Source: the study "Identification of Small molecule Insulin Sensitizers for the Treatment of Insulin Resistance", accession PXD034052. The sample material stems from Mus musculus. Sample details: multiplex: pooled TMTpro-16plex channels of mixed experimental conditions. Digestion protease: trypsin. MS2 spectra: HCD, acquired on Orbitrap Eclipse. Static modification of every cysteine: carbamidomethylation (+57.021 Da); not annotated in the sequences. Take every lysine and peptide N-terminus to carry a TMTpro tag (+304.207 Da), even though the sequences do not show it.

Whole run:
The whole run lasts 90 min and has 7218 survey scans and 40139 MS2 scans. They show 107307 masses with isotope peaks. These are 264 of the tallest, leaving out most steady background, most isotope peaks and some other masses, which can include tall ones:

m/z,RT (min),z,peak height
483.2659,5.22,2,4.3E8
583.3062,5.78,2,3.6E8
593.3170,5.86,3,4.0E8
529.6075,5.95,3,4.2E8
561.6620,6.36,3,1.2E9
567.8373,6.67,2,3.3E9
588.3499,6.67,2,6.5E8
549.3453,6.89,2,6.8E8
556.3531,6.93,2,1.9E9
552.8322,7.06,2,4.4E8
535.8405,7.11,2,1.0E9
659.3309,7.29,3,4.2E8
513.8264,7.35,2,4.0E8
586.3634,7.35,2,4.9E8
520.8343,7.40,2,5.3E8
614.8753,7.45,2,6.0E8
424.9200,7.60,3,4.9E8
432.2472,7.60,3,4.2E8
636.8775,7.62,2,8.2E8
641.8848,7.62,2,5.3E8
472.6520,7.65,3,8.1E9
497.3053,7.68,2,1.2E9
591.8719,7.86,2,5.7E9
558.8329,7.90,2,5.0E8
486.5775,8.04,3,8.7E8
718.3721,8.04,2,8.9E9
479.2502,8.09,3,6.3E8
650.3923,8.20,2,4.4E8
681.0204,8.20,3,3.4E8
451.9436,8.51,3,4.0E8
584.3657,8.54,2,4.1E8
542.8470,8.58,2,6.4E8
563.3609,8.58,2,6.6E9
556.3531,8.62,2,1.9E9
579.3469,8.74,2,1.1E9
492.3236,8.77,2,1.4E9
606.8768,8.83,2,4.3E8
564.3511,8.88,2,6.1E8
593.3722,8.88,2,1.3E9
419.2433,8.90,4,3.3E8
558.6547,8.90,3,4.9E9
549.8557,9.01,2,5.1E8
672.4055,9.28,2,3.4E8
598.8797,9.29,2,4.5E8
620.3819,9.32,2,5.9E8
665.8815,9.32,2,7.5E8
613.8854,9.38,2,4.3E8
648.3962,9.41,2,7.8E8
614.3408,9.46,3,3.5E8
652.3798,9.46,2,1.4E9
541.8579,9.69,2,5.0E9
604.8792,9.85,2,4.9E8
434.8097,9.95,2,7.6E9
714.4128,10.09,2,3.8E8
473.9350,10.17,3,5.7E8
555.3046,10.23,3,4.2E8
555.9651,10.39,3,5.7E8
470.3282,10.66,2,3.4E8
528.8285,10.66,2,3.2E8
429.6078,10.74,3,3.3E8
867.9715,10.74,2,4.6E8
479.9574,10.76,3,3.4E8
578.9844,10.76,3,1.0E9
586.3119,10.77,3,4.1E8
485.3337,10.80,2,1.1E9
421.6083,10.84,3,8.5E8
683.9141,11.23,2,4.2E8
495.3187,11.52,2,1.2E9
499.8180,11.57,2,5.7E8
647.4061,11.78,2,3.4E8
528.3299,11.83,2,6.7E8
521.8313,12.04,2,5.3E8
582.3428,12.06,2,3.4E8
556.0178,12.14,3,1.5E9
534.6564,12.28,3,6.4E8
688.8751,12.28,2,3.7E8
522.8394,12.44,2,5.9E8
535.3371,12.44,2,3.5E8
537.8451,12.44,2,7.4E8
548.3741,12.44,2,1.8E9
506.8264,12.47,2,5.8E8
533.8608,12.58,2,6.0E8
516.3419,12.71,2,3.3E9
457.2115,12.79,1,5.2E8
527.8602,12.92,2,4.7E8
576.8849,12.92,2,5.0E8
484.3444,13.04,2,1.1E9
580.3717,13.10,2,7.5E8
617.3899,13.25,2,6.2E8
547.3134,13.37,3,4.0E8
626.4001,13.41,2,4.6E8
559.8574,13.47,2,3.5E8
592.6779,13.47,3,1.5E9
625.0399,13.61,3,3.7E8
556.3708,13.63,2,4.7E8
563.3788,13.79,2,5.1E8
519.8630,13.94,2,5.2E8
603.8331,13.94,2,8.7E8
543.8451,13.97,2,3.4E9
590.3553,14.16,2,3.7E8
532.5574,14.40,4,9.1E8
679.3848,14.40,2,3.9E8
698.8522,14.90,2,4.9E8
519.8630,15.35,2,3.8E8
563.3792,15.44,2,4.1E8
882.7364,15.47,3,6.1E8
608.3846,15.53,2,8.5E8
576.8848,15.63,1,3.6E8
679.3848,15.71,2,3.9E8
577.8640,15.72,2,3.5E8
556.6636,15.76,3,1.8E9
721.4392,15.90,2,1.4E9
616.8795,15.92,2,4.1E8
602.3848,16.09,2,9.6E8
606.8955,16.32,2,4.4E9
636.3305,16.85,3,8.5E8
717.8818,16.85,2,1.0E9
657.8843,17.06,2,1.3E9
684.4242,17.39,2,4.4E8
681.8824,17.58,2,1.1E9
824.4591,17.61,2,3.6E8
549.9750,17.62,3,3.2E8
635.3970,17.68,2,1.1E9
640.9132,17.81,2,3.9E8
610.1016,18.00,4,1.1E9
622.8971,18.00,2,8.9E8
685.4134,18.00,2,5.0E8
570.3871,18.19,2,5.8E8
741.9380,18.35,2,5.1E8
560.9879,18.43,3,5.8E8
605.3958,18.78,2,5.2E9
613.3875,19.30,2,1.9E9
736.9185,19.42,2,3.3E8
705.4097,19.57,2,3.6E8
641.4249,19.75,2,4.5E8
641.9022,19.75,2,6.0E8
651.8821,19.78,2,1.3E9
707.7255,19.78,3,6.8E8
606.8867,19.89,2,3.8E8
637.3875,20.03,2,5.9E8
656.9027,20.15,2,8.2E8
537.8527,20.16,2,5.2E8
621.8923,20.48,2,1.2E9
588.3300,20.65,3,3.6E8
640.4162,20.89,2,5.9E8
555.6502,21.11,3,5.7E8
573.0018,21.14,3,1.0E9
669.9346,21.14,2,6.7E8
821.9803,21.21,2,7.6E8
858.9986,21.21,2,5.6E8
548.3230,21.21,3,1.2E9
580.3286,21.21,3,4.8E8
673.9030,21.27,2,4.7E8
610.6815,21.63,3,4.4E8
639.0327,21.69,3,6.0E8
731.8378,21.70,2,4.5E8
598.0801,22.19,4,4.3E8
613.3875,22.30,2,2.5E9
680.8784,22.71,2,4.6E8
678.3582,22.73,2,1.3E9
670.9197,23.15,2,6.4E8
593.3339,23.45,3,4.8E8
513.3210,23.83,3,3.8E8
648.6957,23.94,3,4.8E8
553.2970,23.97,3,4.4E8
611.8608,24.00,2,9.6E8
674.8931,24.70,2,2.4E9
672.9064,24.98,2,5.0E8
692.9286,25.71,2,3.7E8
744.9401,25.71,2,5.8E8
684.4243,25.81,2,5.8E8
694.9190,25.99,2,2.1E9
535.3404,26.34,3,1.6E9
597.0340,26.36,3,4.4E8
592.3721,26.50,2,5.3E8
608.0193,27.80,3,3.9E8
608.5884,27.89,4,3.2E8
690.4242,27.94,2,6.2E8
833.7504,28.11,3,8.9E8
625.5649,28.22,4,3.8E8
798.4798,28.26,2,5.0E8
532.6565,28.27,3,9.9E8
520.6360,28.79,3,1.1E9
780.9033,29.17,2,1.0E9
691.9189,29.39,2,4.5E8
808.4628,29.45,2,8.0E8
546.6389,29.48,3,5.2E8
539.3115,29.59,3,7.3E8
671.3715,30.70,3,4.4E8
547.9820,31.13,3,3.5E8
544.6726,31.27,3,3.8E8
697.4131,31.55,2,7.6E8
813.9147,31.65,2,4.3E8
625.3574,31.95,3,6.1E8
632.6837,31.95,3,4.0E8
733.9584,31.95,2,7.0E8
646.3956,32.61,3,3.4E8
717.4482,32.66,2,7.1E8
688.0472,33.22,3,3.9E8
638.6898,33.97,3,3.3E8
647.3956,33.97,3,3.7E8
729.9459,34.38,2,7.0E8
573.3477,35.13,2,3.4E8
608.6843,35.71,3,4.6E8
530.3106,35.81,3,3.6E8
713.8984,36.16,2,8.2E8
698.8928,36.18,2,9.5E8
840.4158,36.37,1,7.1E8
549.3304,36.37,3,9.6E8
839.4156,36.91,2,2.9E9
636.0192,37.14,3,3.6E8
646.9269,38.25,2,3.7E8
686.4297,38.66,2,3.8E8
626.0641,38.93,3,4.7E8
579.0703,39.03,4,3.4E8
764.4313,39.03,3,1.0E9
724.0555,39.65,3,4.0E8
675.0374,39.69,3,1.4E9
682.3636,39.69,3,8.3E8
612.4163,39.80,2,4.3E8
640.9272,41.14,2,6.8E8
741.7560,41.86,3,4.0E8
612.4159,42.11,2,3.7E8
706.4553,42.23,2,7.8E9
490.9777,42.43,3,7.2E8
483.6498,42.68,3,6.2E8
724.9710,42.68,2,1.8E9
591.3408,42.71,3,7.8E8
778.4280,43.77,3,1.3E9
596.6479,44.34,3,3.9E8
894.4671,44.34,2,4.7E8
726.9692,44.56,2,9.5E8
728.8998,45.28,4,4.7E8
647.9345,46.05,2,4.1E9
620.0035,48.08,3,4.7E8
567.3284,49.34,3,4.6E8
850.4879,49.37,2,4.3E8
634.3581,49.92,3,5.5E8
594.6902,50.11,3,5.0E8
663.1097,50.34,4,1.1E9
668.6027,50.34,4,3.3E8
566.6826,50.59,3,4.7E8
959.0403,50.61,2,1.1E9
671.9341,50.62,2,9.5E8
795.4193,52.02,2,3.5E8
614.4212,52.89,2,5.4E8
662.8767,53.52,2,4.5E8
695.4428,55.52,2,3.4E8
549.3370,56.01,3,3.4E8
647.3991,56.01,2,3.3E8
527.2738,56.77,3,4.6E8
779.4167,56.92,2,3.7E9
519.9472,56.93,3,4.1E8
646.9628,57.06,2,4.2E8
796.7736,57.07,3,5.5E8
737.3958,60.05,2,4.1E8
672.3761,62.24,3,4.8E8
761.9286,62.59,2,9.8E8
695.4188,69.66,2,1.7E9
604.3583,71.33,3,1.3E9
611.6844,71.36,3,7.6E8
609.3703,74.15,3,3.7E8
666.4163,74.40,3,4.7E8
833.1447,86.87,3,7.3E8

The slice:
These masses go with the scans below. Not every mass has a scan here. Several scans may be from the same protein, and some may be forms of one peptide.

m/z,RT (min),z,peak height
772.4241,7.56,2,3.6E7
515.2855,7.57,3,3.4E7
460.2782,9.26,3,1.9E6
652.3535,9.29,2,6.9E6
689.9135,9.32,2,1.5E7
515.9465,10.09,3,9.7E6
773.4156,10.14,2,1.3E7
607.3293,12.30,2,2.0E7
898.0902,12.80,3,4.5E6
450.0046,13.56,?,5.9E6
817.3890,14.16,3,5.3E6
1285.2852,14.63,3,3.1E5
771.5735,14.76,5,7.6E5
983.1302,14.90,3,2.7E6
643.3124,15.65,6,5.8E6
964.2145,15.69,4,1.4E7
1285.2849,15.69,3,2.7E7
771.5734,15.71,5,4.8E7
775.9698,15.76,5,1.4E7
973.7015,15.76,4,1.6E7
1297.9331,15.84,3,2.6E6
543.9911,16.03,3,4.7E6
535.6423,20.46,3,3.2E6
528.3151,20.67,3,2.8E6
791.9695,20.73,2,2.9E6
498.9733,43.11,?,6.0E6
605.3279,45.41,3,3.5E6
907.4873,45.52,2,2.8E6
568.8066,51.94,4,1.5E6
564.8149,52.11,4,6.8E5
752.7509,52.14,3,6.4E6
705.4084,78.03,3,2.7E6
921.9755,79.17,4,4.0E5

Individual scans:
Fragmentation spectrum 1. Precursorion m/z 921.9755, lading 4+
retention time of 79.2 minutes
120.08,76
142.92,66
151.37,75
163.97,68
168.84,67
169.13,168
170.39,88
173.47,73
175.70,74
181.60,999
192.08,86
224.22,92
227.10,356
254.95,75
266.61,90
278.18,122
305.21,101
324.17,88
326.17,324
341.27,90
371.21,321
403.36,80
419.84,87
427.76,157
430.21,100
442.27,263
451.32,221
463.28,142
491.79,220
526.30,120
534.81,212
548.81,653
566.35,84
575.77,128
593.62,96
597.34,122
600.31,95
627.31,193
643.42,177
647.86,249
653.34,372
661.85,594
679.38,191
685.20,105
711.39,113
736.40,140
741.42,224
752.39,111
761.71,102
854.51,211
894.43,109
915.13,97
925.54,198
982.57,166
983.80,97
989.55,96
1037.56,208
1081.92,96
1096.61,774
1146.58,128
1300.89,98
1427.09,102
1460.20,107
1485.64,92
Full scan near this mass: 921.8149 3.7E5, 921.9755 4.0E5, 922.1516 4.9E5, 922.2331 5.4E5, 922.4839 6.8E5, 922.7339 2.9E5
Peptide: HLEGLLPVGVPTTDTQRTEDTQ(+0.98)HCGEGK [0.25] / HLEGLLPVGVPTTDTQ(+0.98)RTEDTQHCGEGK [0.25]
Peak assignments, assuming the first:
278.18 b2++
305.21 cleaved tag
371.21 b4++
427.76 b5++
442.27 b1
451.32 y1
741.42 b4
854.51 b5

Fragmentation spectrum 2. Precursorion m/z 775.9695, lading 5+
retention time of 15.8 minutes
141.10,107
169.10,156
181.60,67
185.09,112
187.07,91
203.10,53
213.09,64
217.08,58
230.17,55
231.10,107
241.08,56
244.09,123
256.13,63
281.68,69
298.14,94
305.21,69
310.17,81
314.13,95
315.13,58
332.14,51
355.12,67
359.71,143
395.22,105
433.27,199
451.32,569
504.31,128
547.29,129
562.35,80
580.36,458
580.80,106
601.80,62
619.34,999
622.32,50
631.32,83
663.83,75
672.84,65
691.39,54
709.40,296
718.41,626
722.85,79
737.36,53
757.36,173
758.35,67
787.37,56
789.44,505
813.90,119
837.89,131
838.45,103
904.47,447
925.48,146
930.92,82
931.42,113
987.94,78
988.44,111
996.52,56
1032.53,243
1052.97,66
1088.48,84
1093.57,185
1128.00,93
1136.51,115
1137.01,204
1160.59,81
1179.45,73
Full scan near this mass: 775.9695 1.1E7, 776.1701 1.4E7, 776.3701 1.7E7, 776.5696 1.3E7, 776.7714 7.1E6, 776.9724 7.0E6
Peptide: no confident match

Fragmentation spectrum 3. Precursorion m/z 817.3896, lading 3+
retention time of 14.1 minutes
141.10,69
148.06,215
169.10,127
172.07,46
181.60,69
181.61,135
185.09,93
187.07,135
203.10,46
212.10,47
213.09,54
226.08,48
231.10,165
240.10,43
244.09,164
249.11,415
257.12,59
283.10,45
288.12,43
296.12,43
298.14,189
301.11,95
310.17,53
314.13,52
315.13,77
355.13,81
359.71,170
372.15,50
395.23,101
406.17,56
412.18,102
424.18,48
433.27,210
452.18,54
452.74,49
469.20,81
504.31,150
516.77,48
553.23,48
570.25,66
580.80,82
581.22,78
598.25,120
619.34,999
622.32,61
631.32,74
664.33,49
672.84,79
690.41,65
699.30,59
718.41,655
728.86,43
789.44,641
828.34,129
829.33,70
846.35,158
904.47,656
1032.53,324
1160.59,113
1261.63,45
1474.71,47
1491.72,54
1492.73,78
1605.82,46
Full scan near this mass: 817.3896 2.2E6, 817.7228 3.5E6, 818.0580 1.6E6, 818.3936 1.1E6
Peptide: QADVADQQTTELPAENGETE [0.99]
Peak assignments:
141.10 int PA-CO
148.06 y1
169.10 int PA
172.07 int NG
185.09 int TT-H2O
187.07 int AD
203.10 int TT
231.10 y2-H2O
244.09 int DQ
249.11 y2
257.12 int QQ
283.10 int ENG-H2O
288.12 int GET
298.14 int PAE
301.11 int ENG
315.13 int ADQ
372.15 int DQQ
412.18 int PAEN
433.27 b1
469.20 int PAENG
504.31 b2
598.25 int PAENGE
619.34 b3
690.41 a4
718.41 b4
789.44 b5
828.34 y8-H2O
846.35 y8
904.47 b6
1032.53 b7
1160.59 b8
1261.63 b9
1491.72 b11
1492.73 b11 iso1

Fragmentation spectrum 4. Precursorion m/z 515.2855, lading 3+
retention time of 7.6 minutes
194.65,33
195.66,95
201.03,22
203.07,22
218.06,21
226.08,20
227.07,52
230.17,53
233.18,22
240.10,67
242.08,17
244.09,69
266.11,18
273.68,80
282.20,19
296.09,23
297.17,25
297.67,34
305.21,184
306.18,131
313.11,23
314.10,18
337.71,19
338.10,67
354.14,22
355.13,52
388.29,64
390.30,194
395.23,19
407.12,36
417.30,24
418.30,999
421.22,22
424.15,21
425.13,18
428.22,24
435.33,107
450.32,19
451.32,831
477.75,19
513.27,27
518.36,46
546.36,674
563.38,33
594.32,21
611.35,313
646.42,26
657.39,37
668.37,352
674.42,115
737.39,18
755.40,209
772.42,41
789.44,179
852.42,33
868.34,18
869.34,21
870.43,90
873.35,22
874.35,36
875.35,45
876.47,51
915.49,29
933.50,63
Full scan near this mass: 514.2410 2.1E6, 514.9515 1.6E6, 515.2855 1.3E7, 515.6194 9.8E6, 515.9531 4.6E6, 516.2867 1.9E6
Peptide: IQQDSGCK [0.99]
Peak assignments:
203.07 int DS
218.06 int GC
244.09 int QD
297.67 y2-NH3++
305.21 cleaved tag
306.18 y2++
390.30 a1
418.30 b1
451.32 y1
518.36 a2
546.36 b2
594.32 y2-NH3
611.35 y2
646.42 a3
657.39 b3-NH3
668.37 y3
674.42 b3
737.39 y4-H2O
755.40 y4
772.42 b4-NH3
789.44 b4
852.42 y5-H2O
870.43 y5
876.47 b5
915.49 b6-H2O
933.50 b6

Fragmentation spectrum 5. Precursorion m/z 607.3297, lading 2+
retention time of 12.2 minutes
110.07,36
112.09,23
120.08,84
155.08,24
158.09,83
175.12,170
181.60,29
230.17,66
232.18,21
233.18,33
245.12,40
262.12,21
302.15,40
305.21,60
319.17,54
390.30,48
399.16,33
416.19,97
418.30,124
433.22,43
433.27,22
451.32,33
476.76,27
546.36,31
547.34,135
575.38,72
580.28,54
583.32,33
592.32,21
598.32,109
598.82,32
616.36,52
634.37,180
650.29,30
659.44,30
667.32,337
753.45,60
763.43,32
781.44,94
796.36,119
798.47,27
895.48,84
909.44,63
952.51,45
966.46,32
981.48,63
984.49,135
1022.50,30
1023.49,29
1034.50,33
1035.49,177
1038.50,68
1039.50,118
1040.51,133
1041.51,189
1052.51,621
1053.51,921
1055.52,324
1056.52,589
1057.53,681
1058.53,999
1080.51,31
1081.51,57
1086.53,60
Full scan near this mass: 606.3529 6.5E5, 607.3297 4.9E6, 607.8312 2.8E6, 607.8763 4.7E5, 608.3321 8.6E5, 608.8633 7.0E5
Peptide: LESFNGSR [0.99]
Peak assignments:
112.09 immonium R-NH3
120.08 immonium F
158.09 y1-NH3
175.12 y1
245.12 y2-NH3
302.15 y3-NH3
305.21 cleaved tag
319.17 y3
390.30 a1
416.19 y4-NH3
418.30 b1
433.22 y4
547.34 b2
580.28 y5
598.32 p-H2O++
598.82 p-NH3++
616.36 b3-H2O
634.37 b3
650.29 y6-NH3
667.32 y6
753.45 a4
763.43 b4-H2O
781.44 b4
796.36 y7
895.48 b5
952.51 b6

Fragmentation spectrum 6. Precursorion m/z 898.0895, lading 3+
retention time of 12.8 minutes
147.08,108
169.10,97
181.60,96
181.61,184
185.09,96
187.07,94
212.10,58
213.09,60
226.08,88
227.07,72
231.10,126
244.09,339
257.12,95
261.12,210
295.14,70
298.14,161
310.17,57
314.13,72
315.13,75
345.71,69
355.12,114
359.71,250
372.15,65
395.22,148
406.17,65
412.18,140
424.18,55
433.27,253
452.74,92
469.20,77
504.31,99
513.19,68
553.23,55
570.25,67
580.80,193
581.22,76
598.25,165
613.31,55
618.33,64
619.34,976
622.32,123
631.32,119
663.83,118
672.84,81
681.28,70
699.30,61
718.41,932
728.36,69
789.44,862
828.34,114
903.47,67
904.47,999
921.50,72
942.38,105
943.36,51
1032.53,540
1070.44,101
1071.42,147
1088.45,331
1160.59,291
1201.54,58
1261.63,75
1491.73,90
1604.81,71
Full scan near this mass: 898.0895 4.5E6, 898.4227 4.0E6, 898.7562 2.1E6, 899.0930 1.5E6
Relative to scan 3, the neutral mass is about 242.10 Da heavier. Shared peaks include scan 3's b3, b4, b5, b6, b7, b8, b9 and b11. Moved by the same mass: scan 3's y8 to 1088.45 (y10 here).
Peptide: QADVADQQTTELPAENGETENQ [0.99]
Peak assignments:
147.08 y1
169.10 int PA
187.07 int AD
213.09 int TE-H2O
231.10 int TE
244.09 y2-NH3
257.12 int QQ
261.12 y2
298.14 int PAE
315.13 int ADQ
372.15 y3-H2O
412.18 int PAEN
433.27 b1
469.20 int PAENG
504.31 b2
598.25 int PAENGE
619.34 b3
718.41 b4
789.44 b5
904.47 b6
1032.53 b7
1070.44 y10-H2O
1071.42 y10-NH3
1088.45 y10
1160.59 b8
1201.54 y11
1261.63 b9
1491.73 b11
1604.81 b12

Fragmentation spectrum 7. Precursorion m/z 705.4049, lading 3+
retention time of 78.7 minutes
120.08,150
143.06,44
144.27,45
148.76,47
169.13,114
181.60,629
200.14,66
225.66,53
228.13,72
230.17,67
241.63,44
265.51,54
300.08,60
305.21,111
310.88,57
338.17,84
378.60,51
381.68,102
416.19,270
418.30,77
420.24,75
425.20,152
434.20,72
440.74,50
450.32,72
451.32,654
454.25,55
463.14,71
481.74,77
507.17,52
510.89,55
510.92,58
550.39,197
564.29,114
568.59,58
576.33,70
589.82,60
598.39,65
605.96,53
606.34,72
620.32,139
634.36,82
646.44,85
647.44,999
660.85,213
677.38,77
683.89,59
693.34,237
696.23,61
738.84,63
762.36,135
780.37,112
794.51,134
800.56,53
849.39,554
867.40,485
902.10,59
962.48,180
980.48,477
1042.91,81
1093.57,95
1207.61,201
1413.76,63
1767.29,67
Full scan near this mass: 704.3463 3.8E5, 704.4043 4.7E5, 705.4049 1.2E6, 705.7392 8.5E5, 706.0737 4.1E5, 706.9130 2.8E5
Peptide: DGSESSLLNLFPVK [0.99]
Peak assignments:
120.08 immonium F
200.14 int LN-CO
228.13 int LN
305.21 cleaved tag
420.24 b1
451.32 y1
550.39 y2
564.29 b3
647.44 y3
693.34 b4
762.36 b5-H2O
780.37 b5
794.51 y4
849.39 b6-H2O
867.40 b6
962.48 b7-H2O
980.48 b7
1093.57 b8
1207.61 b9

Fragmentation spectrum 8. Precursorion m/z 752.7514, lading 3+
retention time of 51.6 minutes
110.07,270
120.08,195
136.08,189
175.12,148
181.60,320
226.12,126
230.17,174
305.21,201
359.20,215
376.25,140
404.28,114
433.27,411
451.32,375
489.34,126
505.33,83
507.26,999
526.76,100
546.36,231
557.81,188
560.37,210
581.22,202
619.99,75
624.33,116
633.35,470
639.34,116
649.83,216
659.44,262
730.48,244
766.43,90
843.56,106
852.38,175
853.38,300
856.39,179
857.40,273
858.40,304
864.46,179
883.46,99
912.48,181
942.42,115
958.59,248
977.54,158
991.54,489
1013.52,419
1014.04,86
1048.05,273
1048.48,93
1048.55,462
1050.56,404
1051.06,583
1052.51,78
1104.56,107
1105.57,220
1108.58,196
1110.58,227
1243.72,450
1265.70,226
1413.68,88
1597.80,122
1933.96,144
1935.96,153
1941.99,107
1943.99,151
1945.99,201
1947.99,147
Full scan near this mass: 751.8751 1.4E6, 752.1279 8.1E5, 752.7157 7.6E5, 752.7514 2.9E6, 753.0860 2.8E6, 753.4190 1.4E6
Peptide: QLLALDAVDPQGEEK and a sodium ion in place of a proton (+21.982 Da), position not fixed by the fragments [0.90]
Peak assignments:
305.21 cleaved tag
433.27 b1
451.32 y1
507.26 y6++
546.36 b2
649.83 y9++
659.44 b3
730.48 b4
843.56 b5
912.48 y14++
958.59 b6
1013.52 y6
1243.72 b9
1413.68 y10
1597.80 y12

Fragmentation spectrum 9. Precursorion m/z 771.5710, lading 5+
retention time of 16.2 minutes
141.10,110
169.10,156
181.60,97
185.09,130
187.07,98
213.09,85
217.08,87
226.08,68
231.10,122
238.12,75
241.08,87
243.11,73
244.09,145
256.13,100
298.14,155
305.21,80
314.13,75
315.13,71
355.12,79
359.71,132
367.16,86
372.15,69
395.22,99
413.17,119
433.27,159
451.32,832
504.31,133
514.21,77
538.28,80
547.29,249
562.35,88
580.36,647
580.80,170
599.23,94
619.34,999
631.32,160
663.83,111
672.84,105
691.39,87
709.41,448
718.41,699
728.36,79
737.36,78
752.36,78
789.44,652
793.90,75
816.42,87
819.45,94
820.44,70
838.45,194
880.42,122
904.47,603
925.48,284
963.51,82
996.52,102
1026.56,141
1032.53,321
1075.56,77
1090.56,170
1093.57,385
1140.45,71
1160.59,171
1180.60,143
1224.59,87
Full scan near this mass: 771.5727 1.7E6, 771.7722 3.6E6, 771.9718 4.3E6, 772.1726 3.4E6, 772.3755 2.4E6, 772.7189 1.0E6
Relative to scan 6, the neutral mass is about 1161.57 Da heavier. Recurring here: that scan's b1, b2, b3, b4, b5, b6, b7 and b8.
Peptide: QADVADQQTTELPAENGETENQSPASEEEK [0.99]
Peak assignments:
141.10 int PA-CO
169.10 int PA
185.09 int SP
187.07 int AD
213.09 int TE-H2O
217.08 int SE
231.10 int TE
238.12 int SPA-H2O
243.11 int NQ
244.09 int DQ
256.13 int SPA
298.14 int PAE
305.21 cleaved tag
315.13 int ADQ
372.15 int DQQ
433.27 b1
451.32 y1
504.31 b2
514.21 int PASEE
538.28 y7-H2O++
547.29 y7++
562.35 y2-H2O
580.36 y2
619.34 b3
691.39 y3-H2O
709.41 y3
718.41 b4
789.44 b5
820.44 y4-H2O
838.45 y4
904.47 b6
925.48 y5
996.52 y6
1032.53 b7
1075.56 y7-H2O
1093.57 y7
1160.59 b8
1180.60 y8

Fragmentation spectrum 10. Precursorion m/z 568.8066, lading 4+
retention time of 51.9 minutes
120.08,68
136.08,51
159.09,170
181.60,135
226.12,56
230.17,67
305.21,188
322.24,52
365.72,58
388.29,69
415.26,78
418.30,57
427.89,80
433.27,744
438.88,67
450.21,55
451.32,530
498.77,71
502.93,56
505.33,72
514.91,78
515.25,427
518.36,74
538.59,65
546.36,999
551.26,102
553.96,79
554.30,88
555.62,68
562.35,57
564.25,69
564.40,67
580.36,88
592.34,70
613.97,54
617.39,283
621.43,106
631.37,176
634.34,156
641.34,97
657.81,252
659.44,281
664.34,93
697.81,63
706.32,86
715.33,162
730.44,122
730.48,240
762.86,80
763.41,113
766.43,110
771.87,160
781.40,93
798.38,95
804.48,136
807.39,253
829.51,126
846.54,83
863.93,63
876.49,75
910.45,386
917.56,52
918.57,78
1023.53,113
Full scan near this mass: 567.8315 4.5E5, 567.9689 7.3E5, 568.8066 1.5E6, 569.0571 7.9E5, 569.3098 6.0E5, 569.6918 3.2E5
Compared with scan 8, the neutral mass is about 15.96 Da heavier. Recurring here: that scan's b1, b2, b3, b4 and y1. Moved by the same mass, divided by the ion's charge: that scan's y9++ to 657.81.
Peptide: QLLALDAVDPQGEEK with a calcium ion in place of two protons (+37.947 Da); the site is not settled [0.90]
Peak assignments:
226.12 int PQ
305.21 cleaved tag
433.27 b1
451.32 y1
518.36 a2
546.36 b2
562.35 y2-H2O
564.25 y7-NH3++
580.36 y2
657.81 y9++
659.44 b3
706.32 y10-H2O++
715.33 y10++
730.48 b4
762.86 y11-H2O++
766.43 y4
771.87 y11++
798.38 y12-H2O++
807.39 y12++
863.93 y13++

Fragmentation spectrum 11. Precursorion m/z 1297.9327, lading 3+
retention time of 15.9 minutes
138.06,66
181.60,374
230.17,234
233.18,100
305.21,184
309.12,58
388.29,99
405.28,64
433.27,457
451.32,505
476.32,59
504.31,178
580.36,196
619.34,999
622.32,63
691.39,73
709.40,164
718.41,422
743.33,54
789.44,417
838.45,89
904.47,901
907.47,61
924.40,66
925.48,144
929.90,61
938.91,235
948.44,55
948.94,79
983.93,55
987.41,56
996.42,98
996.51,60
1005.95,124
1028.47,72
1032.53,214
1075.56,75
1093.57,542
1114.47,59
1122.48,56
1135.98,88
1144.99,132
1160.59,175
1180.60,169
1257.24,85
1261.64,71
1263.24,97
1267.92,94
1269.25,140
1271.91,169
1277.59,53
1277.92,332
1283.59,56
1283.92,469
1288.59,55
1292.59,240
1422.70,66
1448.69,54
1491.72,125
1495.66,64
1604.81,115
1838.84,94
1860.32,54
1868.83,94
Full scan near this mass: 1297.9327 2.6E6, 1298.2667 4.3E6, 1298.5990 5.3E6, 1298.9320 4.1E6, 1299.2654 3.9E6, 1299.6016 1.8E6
Relative to scan 9, the neutral mass is about 37.96 Da heavier. Shared peaks include scan 9's y1, y2, y3, y4, y5, y6, y7 and y8.
Peptide: QADVADQQTTELPAENGETENQSPASEEEK plus a calcium ion in place of two protons (+37.947 Da), site not determined [0.90]
Peak assignments:
305.21 cleaved tag
405.28 a1
433.27 b1
451.32 y1
476.32 a2
504.31 b2
580.36 y2
619.34 b3
691.39 y3-H2O
709.40 y3
718.41 b4
789.44 b5
838.45 y4
904.47 b6
907.47 y5-H2O
925.48 y5
929.90 y14-H2O++
938.91 y14++
987.41 y15-NH3++
996.51 y6
1032.53 b7
1075.56 y7-H2O
1093.57 y7
1135.98 y18-NH3++
1160.59 b8
1180.60 y8
1261.64 b9
1422.70 y10
1491.72 b11
1604.81 b12

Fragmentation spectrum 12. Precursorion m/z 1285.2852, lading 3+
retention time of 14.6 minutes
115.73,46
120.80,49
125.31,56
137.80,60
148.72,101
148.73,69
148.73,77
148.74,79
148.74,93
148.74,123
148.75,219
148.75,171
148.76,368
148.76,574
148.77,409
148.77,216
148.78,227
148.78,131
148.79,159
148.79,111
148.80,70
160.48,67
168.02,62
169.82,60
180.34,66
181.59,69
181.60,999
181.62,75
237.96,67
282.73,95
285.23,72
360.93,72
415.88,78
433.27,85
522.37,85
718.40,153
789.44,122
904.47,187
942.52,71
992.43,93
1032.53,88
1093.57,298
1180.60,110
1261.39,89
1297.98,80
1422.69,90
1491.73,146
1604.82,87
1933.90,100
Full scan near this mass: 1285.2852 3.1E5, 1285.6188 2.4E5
The same neutral mass as scan 9, in a different charge state, but 2 min earlier. Shared peaks include that scan's b1, b4, b5, b6, b7, y7 and y8.
Peptide: QADVADQQTTELPAENGETENQSPASEEEK [0.90]
Peak assignments:
433.27 b1
718.40 b4
789.44 b5
904.47 b6
1032.53 b7
1093.57 y7
1180.60 y8
1422.69 y10
1491.73 b11
1604.82 b12

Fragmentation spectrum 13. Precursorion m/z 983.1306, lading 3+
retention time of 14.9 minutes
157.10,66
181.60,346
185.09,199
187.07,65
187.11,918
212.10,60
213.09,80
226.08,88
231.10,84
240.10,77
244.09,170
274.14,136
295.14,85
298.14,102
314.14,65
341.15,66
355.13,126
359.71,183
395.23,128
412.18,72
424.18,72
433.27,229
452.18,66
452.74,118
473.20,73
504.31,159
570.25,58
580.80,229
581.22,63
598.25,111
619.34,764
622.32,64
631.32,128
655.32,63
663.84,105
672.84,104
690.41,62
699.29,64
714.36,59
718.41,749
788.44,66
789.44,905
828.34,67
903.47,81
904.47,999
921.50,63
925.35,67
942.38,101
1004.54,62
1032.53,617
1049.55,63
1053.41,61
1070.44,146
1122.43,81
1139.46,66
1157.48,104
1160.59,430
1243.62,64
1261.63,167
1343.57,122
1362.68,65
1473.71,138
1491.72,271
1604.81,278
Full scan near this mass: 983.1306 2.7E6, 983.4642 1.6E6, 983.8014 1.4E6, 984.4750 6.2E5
Compared with scan 6, the neutral mass is about 255.12 Da heavier. Recurring here: that scan's b4, b5, b6, b7, b8, b9, b11 and b12. Shifted by that mass: scan 6's y10 to 1343.57 (y13 here).
Peptide: QADVADQQTTELPAENGETENQSPA [0.99]
Peak assignments:
157.10 int SP-CO
185.09 int SP
187.07 int AD
187.11 y2
213.09 int TE-H2O
231.10 int TE
244.09 int DQ
274.14 y3
298.14 int PAE
412.18 int PAEN
433.27 b1
473.20 int DQQT
504.31 b2
598.25 int PAENGE
619.34 b3
690.41 a4
718.41 b4
789.44 b5
904.47 b6
1004.54 a7
1032.53 b7
1157.48 y11-H2O
1160.59 b8
1243.62 b9-H2O
1261.63 b9
1343.57 y13
1362.68 b10
1473.71 b11-H2O
1491.72 b11
1604.81 b12

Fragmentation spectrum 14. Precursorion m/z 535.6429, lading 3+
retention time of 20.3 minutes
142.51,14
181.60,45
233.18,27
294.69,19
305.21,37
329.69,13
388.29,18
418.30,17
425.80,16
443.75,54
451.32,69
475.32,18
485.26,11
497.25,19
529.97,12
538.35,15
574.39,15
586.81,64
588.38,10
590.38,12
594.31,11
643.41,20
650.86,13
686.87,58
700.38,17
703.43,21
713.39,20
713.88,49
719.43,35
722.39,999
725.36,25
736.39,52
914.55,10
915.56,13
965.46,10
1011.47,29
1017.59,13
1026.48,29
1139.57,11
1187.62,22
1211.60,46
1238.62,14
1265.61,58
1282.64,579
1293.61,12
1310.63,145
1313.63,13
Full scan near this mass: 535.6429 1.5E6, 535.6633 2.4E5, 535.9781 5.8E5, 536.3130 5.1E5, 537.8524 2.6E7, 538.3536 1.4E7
Peptide: LTAEVENAK plus a sodium ion in place of a proton (+21.982 Da), site not determined [0.35]
Peak assignments:
305.21 cleaved tag
418.30 b1
443.75 y5++
451.32 y1
529.97 p-NH3+++
590.38 b3
594.31 y8++
719.43 b4
1187.62 y8

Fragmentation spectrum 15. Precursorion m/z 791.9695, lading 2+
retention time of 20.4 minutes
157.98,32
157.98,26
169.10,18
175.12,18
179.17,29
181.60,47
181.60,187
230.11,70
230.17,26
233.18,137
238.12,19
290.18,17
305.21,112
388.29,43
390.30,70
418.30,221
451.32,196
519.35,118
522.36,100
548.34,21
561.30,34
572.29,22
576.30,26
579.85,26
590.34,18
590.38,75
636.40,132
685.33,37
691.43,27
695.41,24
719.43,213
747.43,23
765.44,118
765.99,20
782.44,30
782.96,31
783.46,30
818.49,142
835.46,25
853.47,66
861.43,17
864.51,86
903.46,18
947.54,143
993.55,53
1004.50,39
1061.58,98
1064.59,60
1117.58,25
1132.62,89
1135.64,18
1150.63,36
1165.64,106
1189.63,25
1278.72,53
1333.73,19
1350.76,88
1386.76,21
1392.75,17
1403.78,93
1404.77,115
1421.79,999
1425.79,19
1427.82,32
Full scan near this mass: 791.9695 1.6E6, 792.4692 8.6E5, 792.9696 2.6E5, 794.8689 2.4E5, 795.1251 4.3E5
Peptide: LTAEVENAK [0.99]
Peak assignments:
305.21 cleaved tag
390.30 a1
418.30 b1
451.32 y1
519.35 b2
522.36 y2
590.38 b3
636.40 y3
691.43 a4
719.43 b4
747.43 y4-H2O
765.44 y4
782.96 p-H2O++
783.46 p-NH3++
818.49 b5
864.51 y5
947.54 b6
993.55 y6
1061.58 b7
1064.59 y7
1132.62 b8
1165.64 y8

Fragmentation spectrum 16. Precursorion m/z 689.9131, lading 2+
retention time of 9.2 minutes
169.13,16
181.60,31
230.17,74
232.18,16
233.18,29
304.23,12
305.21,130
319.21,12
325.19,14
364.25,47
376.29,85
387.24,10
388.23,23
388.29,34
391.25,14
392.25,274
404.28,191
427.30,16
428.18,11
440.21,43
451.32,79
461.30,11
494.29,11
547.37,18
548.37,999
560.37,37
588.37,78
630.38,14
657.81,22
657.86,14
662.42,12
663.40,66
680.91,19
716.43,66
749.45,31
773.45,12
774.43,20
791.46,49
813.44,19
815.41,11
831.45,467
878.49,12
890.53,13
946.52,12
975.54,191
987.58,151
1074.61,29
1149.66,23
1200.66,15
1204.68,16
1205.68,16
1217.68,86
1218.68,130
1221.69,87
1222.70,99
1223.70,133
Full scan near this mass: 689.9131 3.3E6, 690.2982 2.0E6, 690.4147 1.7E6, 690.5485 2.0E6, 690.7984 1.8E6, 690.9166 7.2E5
Peptide: VPESNPK [0.90]
Peak assignments:
305.21 cleaved tag
376.29 a1
404.28 b1
428.18 int PESN
451.32 y1
548.37 y2
630.38 b3
662.42 y3
680.91 p-H2O++
749.45 y4
813.44 b5-H2O
831.45 b5
878.49 y5
975.54 y6

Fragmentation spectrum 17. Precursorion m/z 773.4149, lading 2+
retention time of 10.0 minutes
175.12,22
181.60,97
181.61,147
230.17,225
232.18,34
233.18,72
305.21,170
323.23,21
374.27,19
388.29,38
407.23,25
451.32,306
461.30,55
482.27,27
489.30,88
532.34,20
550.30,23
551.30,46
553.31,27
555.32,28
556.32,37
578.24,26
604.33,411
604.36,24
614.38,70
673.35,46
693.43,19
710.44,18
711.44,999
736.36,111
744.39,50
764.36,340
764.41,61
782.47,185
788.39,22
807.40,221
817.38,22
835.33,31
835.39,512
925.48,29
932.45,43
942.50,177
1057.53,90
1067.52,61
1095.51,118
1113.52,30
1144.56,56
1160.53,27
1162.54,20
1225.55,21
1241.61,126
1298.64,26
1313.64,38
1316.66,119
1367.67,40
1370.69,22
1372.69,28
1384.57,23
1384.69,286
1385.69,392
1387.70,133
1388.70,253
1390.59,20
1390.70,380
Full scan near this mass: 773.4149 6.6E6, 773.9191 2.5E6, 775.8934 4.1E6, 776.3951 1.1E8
Peptide: PSDCAPYK [0.99]
Peak assignments:
305.21 cleaved tag
374.27 a1
451.32 y1
461.30 a2
489.30 b2
604.33 b3
614.38 y2
693.43 y3-H2O
711.44 y3
736.36 a4
764.36 b4
764.41 p-H2O++
782.47 y4
807.40 a5
817.38 b5-H2O
835.39 b5
925.48 y5-NH3
932.45 b6
942.50 y5
1057.53 y6
1067.52 a7
1095.51 b7
1144.56 y7

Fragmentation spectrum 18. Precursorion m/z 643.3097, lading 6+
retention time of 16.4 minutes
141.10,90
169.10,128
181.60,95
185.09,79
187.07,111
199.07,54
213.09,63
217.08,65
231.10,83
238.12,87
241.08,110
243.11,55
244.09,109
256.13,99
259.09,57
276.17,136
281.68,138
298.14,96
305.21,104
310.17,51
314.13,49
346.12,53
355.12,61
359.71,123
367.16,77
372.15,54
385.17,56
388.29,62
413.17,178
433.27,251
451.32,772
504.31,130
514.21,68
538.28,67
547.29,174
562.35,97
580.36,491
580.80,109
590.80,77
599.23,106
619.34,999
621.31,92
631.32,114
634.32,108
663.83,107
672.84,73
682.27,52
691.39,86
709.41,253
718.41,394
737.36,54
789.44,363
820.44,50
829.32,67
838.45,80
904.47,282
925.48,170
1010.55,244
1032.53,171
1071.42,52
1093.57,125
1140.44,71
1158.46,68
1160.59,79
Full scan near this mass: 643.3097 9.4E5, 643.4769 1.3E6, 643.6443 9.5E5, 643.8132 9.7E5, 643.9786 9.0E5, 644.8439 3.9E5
Against scan 12, this peptide measures about 0.98 Da heavier. The peaks in common include scan 12's b1, b4, b5, b6, b7 and y7.
Peptide: QADVADQQTTELPAEN(+0.98)GETENQSPASEEEK [0.70] / QADVADQQTTELPAENGETEN(+0.98)QSPASEEEK [0.15]
Peak assignments, assuming the first:
141.10 int PA-CO
169.10 int PA
185.09 int SP
187.07 int AD
199.07 int SE-H2O
213.09 int TE-H2O
217.08 int SE
231.10 int TE
238.12 int SPA-H2O
241.08 int EE-H2O
243.11 int NQ
244.09 int DQ
256.13 int SPA
259.09 int EE
281.68 y2-H2O++
298.14 int PAE
305.21 cleaved tag
346.12 int SEE
372.15 int DQQ
385.17 int PASE
413.17 int PAEN(+0.98)
433.27 b1
451.32 y1
504.31 b2
514.21 int PASEE
538.28 y7-H2O++
547.29 y7++
562.35 y2-H2O
580.36 y2
590.80 y8++
599.23 int PAEN(+0.98)GE
619.34 b3
691.39 y3-H2O
709.41 y3
718.41 b4
789.44 b5
820.44 y4-H2O
838.45 y4
904.47 b6
925.48 y5
1032.53 b7
1093.57 y7
1160.59 b8

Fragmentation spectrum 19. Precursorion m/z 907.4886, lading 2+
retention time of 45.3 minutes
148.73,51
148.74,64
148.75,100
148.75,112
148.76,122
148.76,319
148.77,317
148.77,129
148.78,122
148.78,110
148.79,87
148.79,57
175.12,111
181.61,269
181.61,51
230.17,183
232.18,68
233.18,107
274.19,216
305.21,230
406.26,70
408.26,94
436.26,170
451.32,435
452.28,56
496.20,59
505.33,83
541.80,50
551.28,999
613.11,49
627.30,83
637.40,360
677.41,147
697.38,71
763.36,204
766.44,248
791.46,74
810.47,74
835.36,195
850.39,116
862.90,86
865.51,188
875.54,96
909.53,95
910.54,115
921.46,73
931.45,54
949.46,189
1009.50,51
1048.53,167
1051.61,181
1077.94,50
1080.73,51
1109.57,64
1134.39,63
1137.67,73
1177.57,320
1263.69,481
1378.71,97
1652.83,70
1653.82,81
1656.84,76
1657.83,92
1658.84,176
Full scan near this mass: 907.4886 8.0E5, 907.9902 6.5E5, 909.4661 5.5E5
Peptide: MDPDSVVEWK [0.99]
Peak assignments:
305.21 cleaved tag
408.26 a1
436.26 b1
451.32 y1
551.28 b2
627.30 int PDSVVE
637.40 y2
763.36 b4
766.44 y3
850.39 b5
865.51 y4
921.46 a6
931.45 b6-H2O
949.46 b6
1048.53 b7
1051.61 y6
1177.57 b8
1263.69 y8
1378.71 y9

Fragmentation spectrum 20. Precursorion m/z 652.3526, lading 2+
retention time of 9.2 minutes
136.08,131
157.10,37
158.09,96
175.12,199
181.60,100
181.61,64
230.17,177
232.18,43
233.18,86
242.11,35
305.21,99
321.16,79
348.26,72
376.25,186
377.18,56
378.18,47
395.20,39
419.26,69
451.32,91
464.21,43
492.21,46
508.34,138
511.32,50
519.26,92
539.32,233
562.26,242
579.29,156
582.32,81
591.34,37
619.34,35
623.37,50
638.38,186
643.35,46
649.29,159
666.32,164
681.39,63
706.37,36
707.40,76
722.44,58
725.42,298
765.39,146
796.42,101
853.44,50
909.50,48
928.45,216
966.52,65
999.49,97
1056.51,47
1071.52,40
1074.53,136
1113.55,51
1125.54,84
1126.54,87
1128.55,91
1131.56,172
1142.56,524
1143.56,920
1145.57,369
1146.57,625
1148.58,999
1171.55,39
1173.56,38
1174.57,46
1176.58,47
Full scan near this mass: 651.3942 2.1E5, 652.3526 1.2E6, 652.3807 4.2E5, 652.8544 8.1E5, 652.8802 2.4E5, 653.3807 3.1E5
Peptide: AYEQLGYR [0.98]
Peak assignments:
136.08 immonium Y
158.09 y1-NH3
175.12 y1
305.21 cleaved tag
321.16 y2-NH3
348.26 a1
376.25 b1
378.18 y3-NH3
395.20 y3
511.32 a2
539.32 b2
643.35 p-H2O++
765.39 y6
796.42 b4
909.50 b5
928.45 y7
966.52 b6

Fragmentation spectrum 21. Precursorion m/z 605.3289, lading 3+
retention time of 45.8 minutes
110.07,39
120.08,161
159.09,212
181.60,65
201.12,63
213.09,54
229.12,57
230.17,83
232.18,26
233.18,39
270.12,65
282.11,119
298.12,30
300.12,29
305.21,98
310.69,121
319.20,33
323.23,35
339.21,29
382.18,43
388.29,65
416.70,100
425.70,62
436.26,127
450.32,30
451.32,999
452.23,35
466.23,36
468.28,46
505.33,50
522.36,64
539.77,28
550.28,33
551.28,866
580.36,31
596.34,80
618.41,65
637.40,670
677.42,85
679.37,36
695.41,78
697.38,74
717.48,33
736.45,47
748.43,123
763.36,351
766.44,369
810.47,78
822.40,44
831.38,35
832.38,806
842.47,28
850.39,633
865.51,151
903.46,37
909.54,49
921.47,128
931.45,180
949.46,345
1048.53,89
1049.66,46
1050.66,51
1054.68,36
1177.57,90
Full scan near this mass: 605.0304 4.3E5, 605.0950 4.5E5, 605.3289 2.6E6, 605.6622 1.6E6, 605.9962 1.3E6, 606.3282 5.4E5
The same neutral mass as scan 19, at another charge and at about the same time. Recurring here: scan 19's b5, b6, b7, b8, y1, y2, y3 and y4.
Peptide: MDPDSVVEWK [0.99]
Peak assignments:
159.09 immonium W
201.12 int VE-CO
213.09 int DP
229.12 int VE
282.11 int PDS-H2O
300.12 int PDS
305.21 cleaved tag
310.69 y2-NH3++
319.20 y2++
436.26 b1
451.32 y1
551.28 b2
637.40 y2
748.43 y3-H2O
763.36 b4
766.44 y3
822.40 a5
832.38 b5-H2O
850.39 b5
865.51 y4
921.47 a6
931.45 b6-H2O
949.46 b6
1048.53 b7
1177.57 b8

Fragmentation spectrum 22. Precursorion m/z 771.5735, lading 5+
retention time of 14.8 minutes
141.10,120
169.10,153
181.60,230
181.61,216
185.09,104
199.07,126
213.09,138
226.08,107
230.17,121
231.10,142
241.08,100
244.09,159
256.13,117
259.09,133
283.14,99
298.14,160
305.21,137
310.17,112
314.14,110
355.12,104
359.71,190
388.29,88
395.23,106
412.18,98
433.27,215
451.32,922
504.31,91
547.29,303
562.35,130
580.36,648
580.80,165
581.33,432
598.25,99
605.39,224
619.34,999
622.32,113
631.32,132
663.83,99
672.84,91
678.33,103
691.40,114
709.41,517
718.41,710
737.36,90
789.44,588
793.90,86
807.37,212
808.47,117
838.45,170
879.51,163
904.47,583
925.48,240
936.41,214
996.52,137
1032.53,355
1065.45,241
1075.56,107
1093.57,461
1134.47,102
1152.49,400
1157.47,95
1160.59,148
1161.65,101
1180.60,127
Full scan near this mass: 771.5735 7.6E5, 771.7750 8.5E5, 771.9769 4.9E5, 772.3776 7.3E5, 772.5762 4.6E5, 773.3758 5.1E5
Same neutral mass as scan 12, in a different charge state and at about the same time. The peaks in common include scan 12's b1, b4, b5, b6, b7, y7 and y8.
Peptide: QADVADQQTTELPAENGETENQSPASEEEK [0.99]
Peak assignments:
141.10 int PA-CO
169.10 int PA
185.09 int SP
213.09 int TE-H2O
231.10 int TE
241.08 int EE-H2O
244.09 int DQ
256.13 int SPA
259.09 int EE
298.14 int PAE
305.21 cleaved tag
412.18 int PAEN
433.27 b1
451.32 y1
504.31 b2
547.29 y7++
562.35 y2-H2O
580.36 y2
598.25 int PAENGE
619.34 b3
691.40 y3-H2O
709.41 y3
718.41 b4
789.44 b5
838.45 y4
904.47 b6
925.48 y5
996.52 y6
1032.53 b7
1075.56 y7-H2O
1093.57 y7
1160.59 b8
1180.60 y8

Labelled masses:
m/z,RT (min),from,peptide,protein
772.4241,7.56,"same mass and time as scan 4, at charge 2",IQQDSGCK,Khsrp
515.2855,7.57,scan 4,IQQDSGCK,Khsrp
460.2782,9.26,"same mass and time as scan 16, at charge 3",VPESNPK,Cdon
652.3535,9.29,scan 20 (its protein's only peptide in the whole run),AYEQLGYR,Slc38a3 (rests on one peptide)
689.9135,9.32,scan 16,VPESNPK,Cdon
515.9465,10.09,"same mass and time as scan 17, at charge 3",PSDCAPYK,Obi1
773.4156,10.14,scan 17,PSDCAPYK,Obi1
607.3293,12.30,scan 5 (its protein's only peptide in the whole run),LESFNGSR,Babam1 (rests on one peptide)
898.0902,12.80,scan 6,QADVADQQTTELPAENGETENQ,Hmgn1
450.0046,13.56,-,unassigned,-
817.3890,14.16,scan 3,QADVADQQTTELPAENGETE,Hmgn1
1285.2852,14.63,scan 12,QADVADQQTTELPAENGETENQSPASEEEK,Hmgn1
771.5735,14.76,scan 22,QADVADQQTTELPAENGETENQSPASEEEK,Hmgn1
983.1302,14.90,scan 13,QADVADQQTTELPAENGETENQSPA,Hmgn1
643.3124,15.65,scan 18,QADVADQQTTELPAEN(+0.98)GETENQSPASEEEK (uncertain),Hmgn1
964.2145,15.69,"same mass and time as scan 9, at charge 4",QADVADQQTTELPAENGETENQSPASEEEK,Hmgn1
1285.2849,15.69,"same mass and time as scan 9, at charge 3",QADVADQQTTELPAENGETENQSPASEEEK,Hmgn1
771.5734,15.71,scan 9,QADVADQQTTELPAENGETENQSPASEEEK,Hmgn1
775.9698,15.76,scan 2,unassigned,-
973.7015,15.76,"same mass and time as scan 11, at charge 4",QADVADQQTTELPAENGETENQSPASEEEK with a calcium ion in place of two protons (+37.947 Da) (unlocalised),Hmgn1
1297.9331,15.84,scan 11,QADVADQQTTELPAENGETENQSPASEEEK + a calcium ion in place of two protons (+37.947 Da) (site open),Hmgn1
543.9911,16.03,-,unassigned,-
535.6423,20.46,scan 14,LTAEVENAK + a sodium ion in place of a proton (+21.982 Da) (site open) (only a guess),-
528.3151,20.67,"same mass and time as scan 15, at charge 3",LTAEVENAK,-
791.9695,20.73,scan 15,LTAEVENAK,-
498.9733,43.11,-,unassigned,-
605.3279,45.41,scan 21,MDPDSVVEWK,Obi1
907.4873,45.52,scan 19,MDPDSVVEWK,Obi1
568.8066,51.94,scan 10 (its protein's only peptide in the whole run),"QLLALDAVDPQGEEK, carrying a calcium ion in place of two protons (+37.947 Da) at an undetermined site",Bag5 (rests on one peptide)
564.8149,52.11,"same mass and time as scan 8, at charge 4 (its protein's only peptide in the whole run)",QLLALDAVDPQGEEK with a sodium ion in place of a proton (+21.982 Da); the site is not settled,Bag5 (rests on one peptide)
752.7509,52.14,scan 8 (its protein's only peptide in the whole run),QLLALDAVDPQGEEK with a sodium ion in place of a proton (+21.982 Da); the site is not settled,Bag5 (rests on one peptide)
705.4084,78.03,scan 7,DGSESSLLNLFPVK,Cdon
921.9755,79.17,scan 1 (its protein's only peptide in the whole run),HLEGLLPVGVPTTDTQRTEDTQ(+0.98)HCGEGK (only a guess),"Slc38a3, if the peptide is right (rests on one peptide)"

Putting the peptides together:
- Scans 3, 6, 9, 11, 12, 13, 18 and 22: 4 peptides of Non-histone chromosomal protein HMG-14 (Hmgn1, P18608). These scans cover residues 62-91 of its 96 residues.
- Scans 7 and 16: 2 peptides of Cell adhesion molecule-related/down-regulated by oncogenes (Cdon, Q32MD9). These scans cover residues 142-148 and 543-556 of its 1250 residues.
- Scans 17, 19 and 21: 2 peptides of ORC ubiquitin ligase 1 (Obi1, Q8K2Y0). These scans cover residues 152-161 and 370-377 of its 722 residues.